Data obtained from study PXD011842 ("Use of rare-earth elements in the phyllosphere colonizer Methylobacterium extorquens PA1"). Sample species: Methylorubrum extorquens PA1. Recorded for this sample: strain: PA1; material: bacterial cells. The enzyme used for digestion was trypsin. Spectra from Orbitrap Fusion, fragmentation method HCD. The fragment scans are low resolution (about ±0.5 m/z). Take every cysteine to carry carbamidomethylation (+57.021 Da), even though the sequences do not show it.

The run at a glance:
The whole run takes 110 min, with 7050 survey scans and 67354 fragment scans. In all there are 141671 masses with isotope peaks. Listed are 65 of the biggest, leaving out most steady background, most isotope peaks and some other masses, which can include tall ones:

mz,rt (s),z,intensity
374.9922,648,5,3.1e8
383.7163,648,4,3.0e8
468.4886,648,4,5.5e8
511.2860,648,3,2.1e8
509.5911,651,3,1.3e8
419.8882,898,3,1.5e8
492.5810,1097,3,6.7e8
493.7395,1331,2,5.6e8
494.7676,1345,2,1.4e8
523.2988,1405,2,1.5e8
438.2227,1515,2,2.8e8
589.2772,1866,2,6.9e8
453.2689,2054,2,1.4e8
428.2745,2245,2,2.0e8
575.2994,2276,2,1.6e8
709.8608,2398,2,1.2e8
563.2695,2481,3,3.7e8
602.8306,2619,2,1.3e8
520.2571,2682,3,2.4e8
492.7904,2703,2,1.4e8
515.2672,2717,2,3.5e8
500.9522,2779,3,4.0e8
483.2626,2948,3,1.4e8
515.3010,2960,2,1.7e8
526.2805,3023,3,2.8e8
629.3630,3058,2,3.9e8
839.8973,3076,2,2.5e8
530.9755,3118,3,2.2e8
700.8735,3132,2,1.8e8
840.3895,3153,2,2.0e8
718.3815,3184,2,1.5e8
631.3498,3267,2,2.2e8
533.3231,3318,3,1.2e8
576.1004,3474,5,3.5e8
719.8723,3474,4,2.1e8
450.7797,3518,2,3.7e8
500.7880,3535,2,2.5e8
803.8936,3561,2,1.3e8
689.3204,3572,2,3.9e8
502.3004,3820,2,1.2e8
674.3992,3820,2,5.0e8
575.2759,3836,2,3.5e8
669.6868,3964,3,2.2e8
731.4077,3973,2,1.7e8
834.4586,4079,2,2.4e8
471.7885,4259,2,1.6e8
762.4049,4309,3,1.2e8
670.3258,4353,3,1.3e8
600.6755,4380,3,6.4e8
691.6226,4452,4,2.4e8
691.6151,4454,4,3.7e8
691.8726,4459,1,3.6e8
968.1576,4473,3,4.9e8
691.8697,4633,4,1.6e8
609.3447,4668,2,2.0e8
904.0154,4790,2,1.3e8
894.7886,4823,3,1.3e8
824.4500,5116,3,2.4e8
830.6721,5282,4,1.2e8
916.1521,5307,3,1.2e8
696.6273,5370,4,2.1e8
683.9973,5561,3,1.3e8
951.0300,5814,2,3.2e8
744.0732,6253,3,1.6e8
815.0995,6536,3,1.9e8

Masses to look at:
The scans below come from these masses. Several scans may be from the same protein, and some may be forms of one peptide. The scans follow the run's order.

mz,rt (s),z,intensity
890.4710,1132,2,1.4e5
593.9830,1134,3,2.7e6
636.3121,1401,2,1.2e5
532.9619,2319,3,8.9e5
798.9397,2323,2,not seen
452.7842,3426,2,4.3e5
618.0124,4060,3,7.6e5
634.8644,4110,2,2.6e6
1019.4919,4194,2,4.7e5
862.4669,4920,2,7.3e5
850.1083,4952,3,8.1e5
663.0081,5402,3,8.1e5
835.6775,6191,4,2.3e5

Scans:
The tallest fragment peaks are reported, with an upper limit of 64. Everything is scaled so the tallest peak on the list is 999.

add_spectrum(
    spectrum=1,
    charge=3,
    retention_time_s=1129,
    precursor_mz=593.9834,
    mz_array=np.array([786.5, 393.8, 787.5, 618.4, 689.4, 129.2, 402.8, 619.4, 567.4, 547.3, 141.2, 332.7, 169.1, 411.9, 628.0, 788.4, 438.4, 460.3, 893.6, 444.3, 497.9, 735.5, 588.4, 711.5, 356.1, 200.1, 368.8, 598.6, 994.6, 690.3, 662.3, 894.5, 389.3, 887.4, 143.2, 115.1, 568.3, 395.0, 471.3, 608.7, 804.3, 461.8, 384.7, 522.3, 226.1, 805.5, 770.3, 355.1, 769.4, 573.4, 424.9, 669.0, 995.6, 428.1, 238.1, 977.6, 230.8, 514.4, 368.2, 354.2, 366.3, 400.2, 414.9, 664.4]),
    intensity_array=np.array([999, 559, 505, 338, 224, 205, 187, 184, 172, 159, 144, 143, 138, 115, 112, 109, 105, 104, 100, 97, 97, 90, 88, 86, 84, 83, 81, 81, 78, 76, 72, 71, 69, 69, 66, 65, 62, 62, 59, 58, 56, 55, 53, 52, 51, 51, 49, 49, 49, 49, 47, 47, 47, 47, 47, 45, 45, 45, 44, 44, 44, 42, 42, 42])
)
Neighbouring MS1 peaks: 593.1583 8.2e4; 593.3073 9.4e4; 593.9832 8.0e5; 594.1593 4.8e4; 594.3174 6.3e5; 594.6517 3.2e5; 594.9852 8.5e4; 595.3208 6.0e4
Possible identities:
1. AAAKPGAPASATPAASPSTR (prob. 0.99)
Source protein: Outer-membrane lipoprotein carrier protein LolA (KEC54_22675, A0AAX3WCF8, Methylorubrum extorquens)
Assigned peaks: 115.1 a(2)+, 143.2 b(2)+, 230.8 y(4)++, 332.7 b(8)++, 393.8 y(8)++, 402.8 b(10)-H2O++, 411.9 b(10)++, 438.4 b(11)-H2O++, 444.3 y(9)++, 460.3 y(4)+, 497.9 b(12)++, 514.4 y(11)-H2O++, 547.3 y(5)+, 567.4 b(7)+, 568.3 b(7)+ M+1, 588.4 parent-H2O+++, 618.4 y(6)+, 664.4 b(8)+, 689.4 y(7)+, 690.3 y(7)+ M+1, 735.5 b(9)+, 786.5 y(8)+, 787.5 y(8)+ M+1, 893.6 b(11)+, 894.5 b(11)+ M+1, 977.6 b(12)-NH3+, 994.6 b(12)+, 995.6 b(12)+ M+1

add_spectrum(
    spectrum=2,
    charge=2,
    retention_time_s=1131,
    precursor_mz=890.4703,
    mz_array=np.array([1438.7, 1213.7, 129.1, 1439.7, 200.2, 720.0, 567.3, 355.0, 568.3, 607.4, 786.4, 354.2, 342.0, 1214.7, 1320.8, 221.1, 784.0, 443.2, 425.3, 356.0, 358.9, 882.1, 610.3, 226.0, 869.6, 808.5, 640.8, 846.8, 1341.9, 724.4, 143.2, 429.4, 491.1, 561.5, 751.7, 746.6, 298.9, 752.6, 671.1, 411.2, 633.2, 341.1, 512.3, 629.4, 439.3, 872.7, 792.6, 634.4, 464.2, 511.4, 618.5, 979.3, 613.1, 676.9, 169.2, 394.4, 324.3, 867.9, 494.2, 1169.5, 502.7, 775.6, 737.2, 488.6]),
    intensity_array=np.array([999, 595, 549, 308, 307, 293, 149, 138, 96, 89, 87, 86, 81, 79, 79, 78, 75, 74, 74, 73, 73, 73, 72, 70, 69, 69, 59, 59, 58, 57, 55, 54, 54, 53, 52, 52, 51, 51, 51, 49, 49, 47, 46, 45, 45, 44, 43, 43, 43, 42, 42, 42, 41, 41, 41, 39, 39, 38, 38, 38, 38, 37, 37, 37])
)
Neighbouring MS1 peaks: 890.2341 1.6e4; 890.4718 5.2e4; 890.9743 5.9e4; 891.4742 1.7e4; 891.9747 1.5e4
Same neutral mass as scan 1, in a different charge state and at about the same time. The peaks in common include scan 1's b(2)+, b(7)+, y(6)+ and y(8)+.
Possible identities:
1. AAAKPGAPASATPAASPSTR (prob. 0.90)
Source protein: Outer-membrane lipoprotein carrier protein LolA (KEC54_22675, A0AAX3WCF8, Methylorubrum extorquens)
Assigned peaks: 143.2 b(2)+, 324.3 b(4)-H2O+, 411.2 a(5)+, 439.3 b(5)+, 443.2 y(4)-NH3+, 567.3 b(7)+, 607.4 y(13)++, 618.5 y(6)+, 720.0 y(16)++, 784.0 y(17)++, 786.4 y(8)+, 1213.7 y(13)+, 1214.7 y(13)+ M+1, 1320.8 b(16)+, 1438.7 y(16)+, 1439.7 y(16)+ M+1

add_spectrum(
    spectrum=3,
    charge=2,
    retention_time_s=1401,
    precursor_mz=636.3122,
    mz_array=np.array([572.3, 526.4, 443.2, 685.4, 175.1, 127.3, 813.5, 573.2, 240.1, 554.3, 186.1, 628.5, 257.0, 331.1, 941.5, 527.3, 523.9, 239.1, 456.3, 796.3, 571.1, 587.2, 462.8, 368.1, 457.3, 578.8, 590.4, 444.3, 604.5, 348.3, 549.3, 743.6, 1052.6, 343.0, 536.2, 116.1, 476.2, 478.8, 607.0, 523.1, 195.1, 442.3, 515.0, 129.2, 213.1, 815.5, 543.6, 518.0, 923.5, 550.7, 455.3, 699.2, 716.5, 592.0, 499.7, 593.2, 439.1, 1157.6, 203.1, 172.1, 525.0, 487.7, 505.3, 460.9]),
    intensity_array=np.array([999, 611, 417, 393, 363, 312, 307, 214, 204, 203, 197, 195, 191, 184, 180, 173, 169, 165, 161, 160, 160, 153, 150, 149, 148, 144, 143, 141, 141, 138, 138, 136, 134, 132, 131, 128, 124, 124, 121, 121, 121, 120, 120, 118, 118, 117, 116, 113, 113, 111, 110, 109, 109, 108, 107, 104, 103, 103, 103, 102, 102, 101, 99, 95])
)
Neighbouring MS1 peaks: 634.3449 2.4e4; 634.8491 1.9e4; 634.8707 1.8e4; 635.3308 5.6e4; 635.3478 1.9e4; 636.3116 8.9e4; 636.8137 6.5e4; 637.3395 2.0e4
Possible identities:
1. AMQQQIEGRNP (prob. 0.99)
Source protein: Outer-membrane lipoprotein carrier protein LolA (KEC54_22675, A0AAX3WCF8, Methylorubrum extorquens)
Assigned peaks: 116.1 y(1)+, 175.1 a(2)+, 203.1 b(2)+, 213.1 y(2)-NH3+, 331.1 b(3)+, 368.1 y(3)-H2O+, 443.2 y(4)+, 444.3 y(4)+ M+1, 526.4 y(9)-H2O++, 572.3 y(5)+, 573.2 y(5)+ M+1, 587.2 b(5)+, 685.4 y(6)+, 813.5 y(7)+, 923.5 y(8)-H2O+, 941.5 y(8)+

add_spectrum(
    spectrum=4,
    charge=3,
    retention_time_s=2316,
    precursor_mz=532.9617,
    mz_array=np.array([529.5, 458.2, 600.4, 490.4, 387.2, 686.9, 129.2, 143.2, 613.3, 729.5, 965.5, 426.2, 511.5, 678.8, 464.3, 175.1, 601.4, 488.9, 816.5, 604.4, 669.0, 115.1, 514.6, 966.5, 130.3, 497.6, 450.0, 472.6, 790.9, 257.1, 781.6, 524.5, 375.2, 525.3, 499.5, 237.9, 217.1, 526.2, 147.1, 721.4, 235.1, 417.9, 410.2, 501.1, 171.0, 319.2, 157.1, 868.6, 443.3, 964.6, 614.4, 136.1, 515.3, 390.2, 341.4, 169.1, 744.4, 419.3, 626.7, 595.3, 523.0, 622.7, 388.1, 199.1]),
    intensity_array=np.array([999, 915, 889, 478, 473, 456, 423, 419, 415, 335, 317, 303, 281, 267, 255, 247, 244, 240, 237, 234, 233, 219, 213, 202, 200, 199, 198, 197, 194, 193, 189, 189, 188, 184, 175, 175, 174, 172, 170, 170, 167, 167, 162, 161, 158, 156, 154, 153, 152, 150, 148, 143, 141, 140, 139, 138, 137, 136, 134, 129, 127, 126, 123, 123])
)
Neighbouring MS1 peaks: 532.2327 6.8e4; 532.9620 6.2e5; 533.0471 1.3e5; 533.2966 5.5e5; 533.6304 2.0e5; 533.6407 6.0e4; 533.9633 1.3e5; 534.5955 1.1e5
Possible identities:
1. GIQKGEPASEAAALVR (prob. 0.99)
Source protein: Glycosyl transferase family 1 (BK022_06615, A0A1S1P7L8, Methylorubrum extorquens)
Assigned peaks: 143.2 a(2)+, 157.1 y(1)-H2O+, 171.0 b(2)+, 175.1 y(1)+, 387.2 y(3)+, 388.1 y(3)+ M+1, 410.2 b(4)-NH3+, 458.2 y(4)+, 490.4 b(10)-H2O++, 499.5 b(10)++, 529.5 y(5)+, 595.3 b(6)-H2O+, 600.4 y(6)+, 601.4 y(6)+ M+1, 613.3 b(6)+, 614.4 b(6)+ M+1, 729.5 y(7)+, 781.6 b(8)+, 816.5 y(8)+, 868.6 b(9)+

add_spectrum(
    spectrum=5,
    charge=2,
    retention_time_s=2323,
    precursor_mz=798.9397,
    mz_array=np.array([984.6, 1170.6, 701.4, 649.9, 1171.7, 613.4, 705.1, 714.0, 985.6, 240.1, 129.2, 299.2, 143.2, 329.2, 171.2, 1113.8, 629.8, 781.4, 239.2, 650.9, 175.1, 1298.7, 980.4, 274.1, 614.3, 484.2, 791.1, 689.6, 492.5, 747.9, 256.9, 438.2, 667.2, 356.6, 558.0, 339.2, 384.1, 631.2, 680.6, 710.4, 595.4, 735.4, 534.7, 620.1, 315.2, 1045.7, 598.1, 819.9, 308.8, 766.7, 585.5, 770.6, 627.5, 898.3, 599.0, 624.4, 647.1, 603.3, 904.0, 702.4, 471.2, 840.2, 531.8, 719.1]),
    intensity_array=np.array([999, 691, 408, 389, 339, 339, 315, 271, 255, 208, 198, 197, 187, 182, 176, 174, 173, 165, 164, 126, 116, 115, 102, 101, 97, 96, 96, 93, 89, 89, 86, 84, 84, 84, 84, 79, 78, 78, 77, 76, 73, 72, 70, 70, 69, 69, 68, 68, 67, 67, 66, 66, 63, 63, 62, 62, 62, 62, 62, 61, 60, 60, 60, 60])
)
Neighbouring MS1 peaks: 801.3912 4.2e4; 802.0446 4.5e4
Same neutral mass as scan 4, at another charge and at about the same time. Recurring here: scan 4's b(2)+, b(6)+, b(8)+ and y(1)+.
Possible identities:
1. GIQKGEPASEAAALVR (prob. 0.99)
Source protein: Glycosyl transferase family 1 (BK022_06615, A0A1S1P7L8, Methylorubrum extorquens)
Assigned peaks: 143.2 a(2)+, 171.2 b(2)+, 175.1 y(1)+, 274.1 y(2)+, 299.2 b(3)+, 484.2 b(5)+, 595.4 b(6)-H2O+, 613.4 b(6)+, 614.3 b(6)+ M+1, 649.9 y(13)++, 705.1 y(14)-H2O++, 710.4 b(7)+, 714.0 y(14)++, 770.6 y(15)++, 781.4 b(8)+, 984.6 y(10)+, 985.6 y(10)+ M+1, 1113.8 y(11)+, 1170.6 y(12)+, 1171.7 y(12)+ M+1, 1298.7 y(13)+

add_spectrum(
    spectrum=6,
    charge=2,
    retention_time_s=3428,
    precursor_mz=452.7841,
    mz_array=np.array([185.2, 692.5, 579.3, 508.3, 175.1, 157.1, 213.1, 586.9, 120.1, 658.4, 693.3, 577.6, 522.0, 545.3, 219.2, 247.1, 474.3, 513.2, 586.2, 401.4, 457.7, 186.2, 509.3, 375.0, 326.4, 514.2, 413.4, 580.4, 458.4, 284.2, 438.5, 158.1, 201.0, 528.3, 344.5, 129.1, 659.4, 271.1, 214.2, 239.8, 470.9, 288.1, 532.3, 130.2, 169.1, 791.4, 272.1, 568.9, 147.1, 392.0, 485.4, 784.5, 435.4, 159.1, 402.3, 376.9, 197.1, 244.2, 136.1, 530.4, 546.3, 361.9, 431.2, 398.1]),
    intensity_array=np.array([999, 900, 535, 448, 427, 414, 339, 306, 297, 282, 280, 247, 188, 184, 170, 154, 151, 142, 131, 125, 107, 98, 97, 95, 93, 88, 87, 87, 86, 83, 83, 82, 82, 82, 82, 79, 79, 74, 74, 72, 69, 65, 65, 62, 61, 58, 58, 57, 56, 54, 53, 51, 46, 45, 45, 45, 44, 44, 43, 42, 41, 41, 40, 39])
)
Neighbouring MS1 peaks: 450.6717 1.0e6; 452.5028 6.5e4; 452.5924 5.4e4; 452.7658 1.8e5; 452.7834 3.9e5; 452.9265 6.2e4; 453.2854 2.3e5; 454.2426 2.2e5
Possible identities:
1. LVIAGYLR (prob. 0.99)
Source protein: Glycosyl transferase family 1 (BK022_06615, A0A1S1P7L8, Methylorubrum extorquens)
Assigned peaks: 136.1 imm Y, 157.1 y(1)-H2O+, 175.1 y(1)+, 185.2 a(2)+, 213.1 b(2)+, 288.1 y(2)+, 326.4 b(3)+, 508.3 y(4)+, 509.3 y(4)+ M+1, 579.3 y(5)+, 580.4 y(5)+ M+1, 692.5 y(6)+, 693.3 y(6)+ M+1

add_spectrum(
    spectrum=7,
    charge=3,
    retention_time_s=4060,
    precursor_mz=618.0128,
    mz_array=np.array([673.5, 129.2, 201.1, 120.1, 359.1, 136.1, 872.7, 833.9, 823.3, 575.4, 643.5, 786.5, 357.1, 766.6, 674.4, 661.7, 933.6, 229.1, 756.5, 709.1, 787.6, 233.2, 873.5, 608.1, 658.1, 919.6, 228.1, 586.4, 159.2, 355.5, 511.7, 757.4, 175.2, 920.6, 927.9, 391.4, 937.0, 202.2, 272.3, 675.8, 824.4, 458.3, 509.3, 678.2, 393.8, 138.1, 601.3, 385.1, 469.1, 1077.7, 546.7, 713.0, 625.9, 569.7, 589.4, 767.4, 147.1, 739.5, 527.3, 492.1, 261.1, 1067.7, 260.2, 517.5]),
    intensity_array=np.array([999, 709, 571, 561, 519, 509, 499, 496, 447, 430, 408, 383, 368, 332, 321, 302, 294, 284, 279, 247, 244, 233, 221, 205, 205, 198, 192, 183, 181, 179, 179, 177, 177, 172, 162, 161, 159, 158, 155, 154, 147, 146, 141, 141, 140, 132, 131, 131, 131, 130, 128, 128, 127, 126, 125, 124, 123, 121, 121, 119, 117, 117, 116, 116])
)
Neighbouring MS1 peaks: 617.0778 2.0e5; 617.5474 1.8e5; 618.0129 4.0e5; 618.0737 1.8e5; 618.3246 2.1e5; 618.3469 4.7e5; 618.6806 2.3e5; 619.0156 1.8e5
Possible identities:
1. KLGTQDLYFISQTPLK (prob. 0.99)
Source protein: Outer-membrane lipoprotein carrier protein LolA (KEC54_22675, A0AAX3WCF8, Methylorubrum extorquens)
Assigned peaks: 120.1 imm F, 129.2 y(1)-H2O+, 136.1 imm Y, 147.1 y(1)+, 201.1 b(4)++, 260.2 y(2)+, 357.1 y(3)+, 393.8 y(7)++, 458.3 y(4)+, 586.4 y(5)+, 643.5 b(6)+, 673.5 y(6)+, 674.4 y(6)+ M+1, 739.5 b(13)-H2O++ or b(7)-NH3+, 756.5 b(7)+, 757.4 b(7)+ M+1, 786.5 y(7)+, 787.6 y(7)+ M+1, 919.6 b(8)+, 933.6 y(8)+

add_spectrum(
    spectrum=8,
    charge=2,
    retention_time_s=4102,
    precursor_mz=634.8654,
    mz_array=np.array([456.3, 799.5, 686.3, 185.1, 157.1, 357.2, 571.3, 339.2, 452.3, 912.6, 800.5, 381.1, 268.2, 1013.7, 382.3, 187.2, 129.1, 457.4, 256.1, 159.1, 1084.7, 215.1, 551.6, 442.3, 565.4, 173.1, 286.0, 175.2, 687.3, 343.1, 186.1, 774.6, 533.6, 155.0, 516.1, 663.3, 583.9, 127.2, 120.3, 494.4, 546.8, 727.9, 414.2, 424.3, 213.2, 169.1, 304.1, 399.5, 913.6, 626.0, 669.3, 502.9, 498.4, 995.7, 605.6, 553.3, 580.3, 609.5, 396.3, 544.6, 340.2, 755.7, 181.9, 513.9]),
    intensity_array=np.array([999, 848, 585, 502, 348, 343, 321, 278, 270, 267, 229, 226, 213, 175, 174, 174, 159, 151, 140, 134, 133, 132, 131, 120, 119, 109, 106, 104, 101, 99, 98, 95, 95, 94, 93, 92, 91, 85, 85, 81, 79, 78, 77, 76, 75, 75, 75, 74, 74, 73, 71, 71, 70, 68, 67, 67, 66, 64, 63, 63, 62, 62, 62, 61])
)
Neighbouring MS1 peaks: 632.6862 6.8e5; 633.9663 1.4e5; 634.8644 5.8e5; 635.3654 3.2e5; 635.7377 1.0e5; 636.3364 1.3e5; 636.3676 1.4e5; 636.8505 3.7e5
Possible identities:
1. ALATLIDDPALR (prob. 0.99)
Source protein: Glycosyl transferase family 1 (BK022_06615, A0A1S1P7L8, Methylorubrum extorquens)
Assigned peaks: 157.1 a(2)+ or y(1)-H2O+, 175.2 y(1)+, 185.1 b(2)+, 256.1 b(3)+, 339.2 b(4)-H2O+, 357.2 b(4)+, 442.3 a(5)+, 452.3 b(5)-H2O+, 456.3 y(4)+, 457.4 y(4)+ M+1, 498.4 y(9)-H2O++, 553.3 y(5)-H2O+, 565.4 b(6)-H2O+, 571.3 y(5)+, 626.0 parent-H2O++, 669.3 y(6)-NH3+, 686.3 y(6)+, 687.3 y(6)+ M+1, 799.5 y(7)+, 800.5 y(7)+ M+1, 912.6 y(8)+, 913.6 y(8)+ M+1, 995.7 y(9)-H2O+, 1013.7 y(9)+, 1084.7 y(10)+

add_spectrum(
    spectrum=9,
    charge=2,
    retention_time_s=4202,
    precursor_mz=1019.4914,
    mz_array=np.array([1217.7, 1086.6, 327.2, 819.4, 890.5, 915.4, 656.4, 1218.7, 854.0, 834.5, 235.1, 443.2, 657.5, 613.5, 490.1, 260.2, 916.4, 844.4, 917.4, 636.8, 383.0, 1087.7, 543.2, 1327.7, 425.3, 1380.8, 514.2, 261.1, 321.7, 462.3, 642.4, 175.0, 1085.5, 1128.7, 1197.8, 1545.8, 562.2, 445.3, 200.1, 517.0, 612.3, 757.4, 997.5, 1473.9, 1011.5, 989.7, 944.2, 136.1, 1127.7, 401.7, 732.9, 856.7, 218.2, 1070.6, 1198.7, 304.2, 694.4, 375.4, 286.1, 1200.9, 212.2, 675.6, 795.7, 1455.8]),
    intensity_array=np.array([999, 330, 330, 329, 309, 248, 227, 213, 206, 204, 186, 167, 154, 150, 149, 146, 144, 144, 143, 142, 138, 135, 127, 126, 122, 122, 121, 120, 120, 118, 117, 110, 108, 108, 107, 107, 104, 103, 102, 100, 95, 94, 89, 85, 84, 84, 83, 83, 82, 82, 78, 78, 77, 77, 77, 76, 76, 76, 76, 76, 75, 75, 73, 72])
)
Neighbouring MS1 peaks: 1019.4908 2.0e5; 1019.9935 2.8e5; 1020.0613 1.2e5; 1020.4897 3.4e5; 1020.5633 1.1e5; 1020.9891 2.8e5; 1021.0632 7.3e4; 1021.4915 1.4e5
Possible identities:
1. YAMQACDIGLASTPALAER (prob. 0.50)
2. YAMQACDIGLASTPAIAER (prob. 0.50)
Source protein: Glycosyl transferase family 1 (BK022_06615, A0A1S1P7L8, Methylorubrum extorquens)
Assigned peaks (best match): 175.0 y(1)+, 218.2 b(2)-NH3+, 235.1 b(2)+, 286.1 y(2)-H2O+, 304.2 y(2)+, 375.4 y(3)+, 543.2 y(11)++, 656.4 y(6)+, 757.4 y(7)+, 844.4 y(8)+, 915.4 y(9)+, 916.4 y(9)+ M+1, 1085.5 y(11)+, 1455.8 y(14)-H2O+, 1473.9 y(14)+

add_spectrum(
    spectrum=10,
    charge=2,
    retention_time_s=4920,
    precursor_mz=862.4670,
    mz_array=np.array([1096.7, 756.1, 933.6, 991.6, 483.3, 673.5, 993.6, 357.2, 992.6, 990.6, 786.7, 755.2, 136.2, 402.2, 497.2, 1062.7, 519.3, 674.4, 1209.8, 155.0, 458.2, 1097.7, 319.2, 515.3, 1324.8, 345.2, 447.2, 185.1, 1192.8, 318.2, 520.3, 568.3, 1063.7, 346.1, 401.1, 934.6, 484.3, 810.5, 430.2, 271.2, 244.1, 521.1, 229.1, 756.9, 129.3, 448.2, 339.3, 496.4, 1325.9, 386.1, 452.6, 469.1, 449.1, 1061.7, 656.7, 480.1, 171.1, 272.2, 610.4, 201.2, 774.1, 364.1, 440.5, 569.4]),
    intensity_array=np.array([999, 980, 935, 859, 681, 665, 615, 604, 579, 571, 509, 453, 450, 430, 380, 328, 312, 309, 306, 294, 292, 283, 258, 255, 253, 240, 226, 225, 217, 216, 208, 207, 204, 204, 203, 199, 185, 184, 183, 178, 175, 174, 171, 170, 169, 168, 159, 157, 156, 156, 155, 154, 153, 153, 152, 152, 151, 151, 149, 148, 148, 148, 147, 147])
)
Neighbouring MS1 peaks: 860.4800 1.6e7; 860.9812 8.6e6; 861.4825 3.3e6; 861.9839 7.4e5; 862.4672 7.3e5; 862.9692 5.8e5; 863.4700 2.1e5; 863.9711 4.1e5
Against scan 7, the neutral mass is about 128.10 Da lighter. Shared peaks include that scan's y(3)+, y(6)+, y(7)+ and y(8)+. Moved by the same mass: that scan's b(6)+ to 515.3 (b(5)+ here).
Possible identities:
1. LGTQDLYFISQTPLK (prob. 0.99)
Source protein: Outer-membrane lipoprotein carrier protein LolA (KEC54_22675, A0AAX3WCF8, Methylorubrum extorquens)
Assigned peaks: 129.3 y(1)-H2O+, 136.2 imm Y, 171.1 b(2)+, 339.3 y(3)-H2O+, 357.2 y(3)+, 497.2 b(5)-H2O+, 515.3 b(5)+, 568.3 y(5)-H2O+, 610.4 b(6)-H2O+, 673.5 y(6)+, 674.4 y(6)+ M+1, 786.7 y(7)+, 933.6 y(8)+, 934.6 y(8)+ M+1, 1096.7 y(9)+, 1097.7 y(9)+ M+1, 1192.8 y(10)-NH3+, 1209.8 y(10)+, 1324.8 y(11)+, 1325.9 y(11)+ M+1

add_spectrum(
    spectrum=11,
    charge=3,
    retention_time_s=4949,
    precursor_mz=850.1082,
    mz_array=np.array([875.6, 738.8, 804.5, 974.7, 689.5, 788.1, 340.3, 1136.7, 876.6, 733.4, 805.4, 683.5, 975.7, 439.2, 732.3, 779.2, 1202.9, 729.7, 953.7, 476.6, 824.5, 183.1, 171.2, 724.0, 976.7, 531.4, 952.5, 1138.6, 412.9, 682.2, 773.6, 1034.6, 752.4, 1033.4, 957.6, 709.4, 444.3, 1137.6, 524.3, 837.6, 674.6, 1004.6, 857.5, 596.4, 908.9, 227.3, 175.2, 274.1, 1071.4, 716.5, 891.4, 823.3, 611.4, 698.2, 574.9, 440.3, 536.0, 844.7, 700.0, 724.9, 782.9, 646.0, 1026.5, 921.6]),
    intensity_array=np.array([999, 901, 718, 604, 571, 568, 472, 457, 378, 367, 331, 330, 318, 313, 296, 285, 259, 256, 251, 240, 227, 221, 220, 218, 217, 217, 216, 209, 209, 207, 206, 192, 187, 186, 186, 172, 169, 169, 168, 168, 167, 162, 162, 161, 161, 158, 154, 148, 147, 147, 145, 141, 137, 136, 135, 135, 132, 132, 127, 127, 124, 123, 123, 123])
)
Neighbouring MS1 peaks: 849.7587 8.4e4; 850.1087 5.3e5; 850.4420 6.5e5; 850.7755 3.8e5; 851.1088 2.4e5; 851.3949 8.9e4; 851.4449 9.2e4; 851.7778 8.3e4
Possible identities:
1. LRFEYDQPSPLEVVADGTSVAVR (prob. 0.99)
Source protein: Outer-membrane lipoprotein carrier protein LolA (KEC54_22675, A0AAX3WCF8, Methylorubrum extorquens)
Assigned peaks: 175.2 y(1)+, 412.9 b(6)++, 444.3 y(4)+, 531.4 y(5)+, 689.5 y(7)+, 709.4 b(5)+, 738.8 b(12)++, 779.2 b(13)-H2O++, 788.1 b(13)++, 804.5 y(8)+, 805.4 y(8)+ M+1, 824.5 b(6)+, 837.6 b(14)++, 857.5 y(9)-H2O+, 875.6 y(9)+, 876.6 y(9)+ M+1, 921.6 b(16)-H2O++, 952.5 b(7)+, 974.7 y(10)+, 975.7 y(10)+ M+1, 1136.7 b(9)+, 1137.6 b(9)+ M+1

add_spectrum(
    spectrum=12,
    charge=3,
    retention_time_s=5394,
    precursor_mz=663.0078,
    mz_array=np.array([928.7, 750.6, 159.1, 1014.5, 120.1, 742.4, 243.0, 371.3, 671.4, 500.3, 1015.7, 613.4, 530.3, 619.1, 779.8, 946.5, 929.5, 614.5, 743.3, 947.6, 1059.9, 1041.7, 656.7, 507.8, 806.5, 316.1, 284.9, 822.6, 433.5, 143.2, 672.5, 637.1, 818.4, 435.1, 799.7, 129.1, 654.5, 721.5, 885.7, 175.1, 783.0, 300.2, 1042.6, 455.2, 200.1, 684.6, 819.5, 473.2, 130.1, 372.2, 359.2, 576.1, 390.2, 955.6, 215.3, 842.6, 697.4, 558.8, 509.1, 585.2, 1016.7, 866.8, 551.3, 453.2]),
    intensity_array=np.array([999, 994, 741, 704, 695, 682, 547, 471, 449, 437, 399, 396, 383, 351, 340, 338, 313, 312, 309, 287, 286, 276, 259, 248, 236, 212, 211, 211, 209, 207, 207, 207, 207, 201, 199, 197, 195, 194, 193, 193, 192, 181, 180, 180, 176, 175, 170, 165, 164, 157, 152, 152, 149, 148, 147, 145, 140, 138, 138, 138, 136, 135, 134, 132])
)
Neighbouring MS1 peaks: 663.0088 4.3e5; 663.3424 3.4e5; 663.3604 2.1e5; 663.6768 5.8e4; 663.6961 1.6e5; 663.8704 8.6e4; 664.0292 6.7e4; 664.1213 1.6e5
Possible identities:
1. HFIDTGFQLWELEPVR (prob. 0.99)
Source protein: Glycosyl transferase family 1 (BK022_06615, A0A1S1P7L8, Methylorubrum extorquens)
Assigned peaks: 120.1 imm F, 143.2 b(2)++, 159.1 imm W, 175.1 y(1)+, 371.3 y(3)+, 372.2 y(3)+ M+1, 500.3 y(4)+, 530.3 b(9)++, 613.4 y(5)+, 671.4 b(6)+, 672.5 b(6)+ M+1, 742.4 y(6)+, 743.3 y(6)+ M+1, 818.4 b(7)+, 928.7 y(7)+, 929.5 y(7)+ M+1, 946.5 b(8)+, 1041.7 y(8)+, 1042.6 y(8)+ M+1

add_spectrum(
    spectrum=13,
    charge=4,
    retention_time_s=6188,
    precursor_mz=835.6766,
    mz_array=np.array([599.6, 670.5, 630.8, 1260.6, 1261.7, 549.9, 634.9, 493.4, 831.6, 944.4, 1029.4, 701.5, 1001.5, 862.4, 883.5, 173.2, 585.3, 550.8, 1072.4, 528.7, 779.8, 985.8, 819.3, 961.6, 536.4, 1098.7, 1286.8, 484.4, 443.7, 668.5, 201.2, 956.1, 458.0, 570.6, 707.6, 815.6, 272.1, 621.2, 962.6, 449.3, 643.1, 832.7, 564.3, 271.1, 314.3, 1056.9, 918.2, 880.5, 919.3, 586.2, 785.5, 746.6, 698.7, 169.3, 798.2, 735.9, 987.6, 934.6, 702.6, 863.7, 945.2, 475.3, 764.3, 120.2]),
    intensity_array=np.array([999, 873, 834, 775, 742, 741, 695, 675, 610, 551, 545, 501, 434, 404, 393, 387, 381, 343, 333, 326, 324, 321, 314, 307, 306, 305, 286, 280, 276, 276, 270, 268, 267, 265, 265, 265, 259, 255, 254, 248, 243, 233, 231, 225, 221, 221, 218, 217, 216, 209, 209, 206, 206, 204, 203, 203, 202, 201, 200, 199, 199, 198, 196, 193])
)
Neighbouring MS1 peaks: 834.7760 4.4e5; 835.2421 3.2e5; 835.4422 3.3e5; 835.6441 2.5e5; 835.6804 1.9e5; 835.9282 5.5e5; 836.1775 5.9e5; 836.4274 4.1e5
Possible identities:
1. AEGRFPNAAALVAALEAEGGALPSDFIPEHYR (prob. 0.99)
Source protein: Glycosyl transferase family 1 (BK022_06615, A0A1S1P7L8, Methylorubrum extorquens)
Assigned peaks: 120.2 imm F, 173.2 a(2)+, 201.2 b(2)+, 458.0 b(9)++, 475.3 y(3)+, 493.4 b(10)++, 549.9 b(11)++, 599.6 b(12)++, 634.9 b(13)++, 670.5 b(14)++, 701.5 y(5)+, 702.6 y(5)+ M+1, 815.6 a(8)+, 831.6 parent-H2O++++, 944.4 y(17)++, 961.6 y(7)+, 985.8 b(10)+, 1001.5 y(18)++, 1072.4 y(20)++, 1098.7 b(11)+, 1260.6 y(10)+, 1261.7 y(10)+ M+1

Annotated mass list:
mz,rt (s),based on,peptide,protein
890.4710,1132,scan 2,AAAKPGAPASATPAASPSTR,Outer-membrane lipoprotein carrier protein LolA (A0AAX3WCF8)
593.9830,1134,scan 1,AAAKPGAPASATPAASPSTR,Outer-membrane lipoprotein carrier protein LolA (A0AAX3WCF8)
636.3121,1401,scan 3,AMQQQIEGRNP,Outer-membrane lipoprotein carrier protein LolA (A0AAX3WCF8)
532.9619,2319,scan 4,GIQKGEPASEAAALVR,Glycosyl transferase family 1 (A0A1S1P7L8)
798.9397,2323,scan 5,GIQKGEPASEAAALVR,Glycosyl transferase family 1 (A0A1S1P7L8)
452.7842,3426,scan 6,LVIAGYLR,Glycosyl transferase family 1 (A0A1S1P7L8)
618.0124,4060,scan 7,KLGTQDLYFISQTPLK,Outer-membrane lipoprotein carrier protein LolA (A0AAX3WCF8)
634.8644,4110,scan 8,ALATLIDDPALR,Glycosyl transferase family 1 (A0A1S1P7L8)
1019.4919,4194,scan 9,YAMQACDIGLASTPALAER (I or L uncertain),Glycosyl transferase family 1 (A0A1S1P7L8)
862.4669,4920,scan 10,LGTQDLYFISQTPLK,Outer-membrane lipoprotein carrier protein LolA (A0AAX3WCF8)
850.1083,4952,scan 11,LRFEYDQPSPLEVVADGTSVAVR,Outer-membrane lipoprotein carrier protein LolA (A0AAX3WCF8)
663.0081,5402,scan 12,HFIDTGFQLWELEPVR,Glycosyl transferase family 1 (A0A1S1P7L8)
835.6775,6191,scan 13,AEGRFPNAAALVAALEAEGGALPSDFIPEHYR,Glycosyl transferase family 1 (A0A1S1P7L8)

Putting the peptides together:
- Scans 1, 2, 3, 7, 10 and 11: 5 peptides of Outer-membrane lipoprotein carrier protein LolA (KEC54_22675, A0AAX3WCF8, Methylorubrum extorquens). These scans cover residues 91-110, 171-193, 196-211 and 305-315 of its 315 residues.
- Scans 4, 5, 6, 8, 9, 12 and 13: 6 peptides of Glycosyl transferase family 1 (BK022_06615, A0A1S1P7L8, Methylorubrum extorquens). These scans cover residues 67-98, 249-264, 301-316, 608-626, 698-705 and 797-808 of its 1303 residues.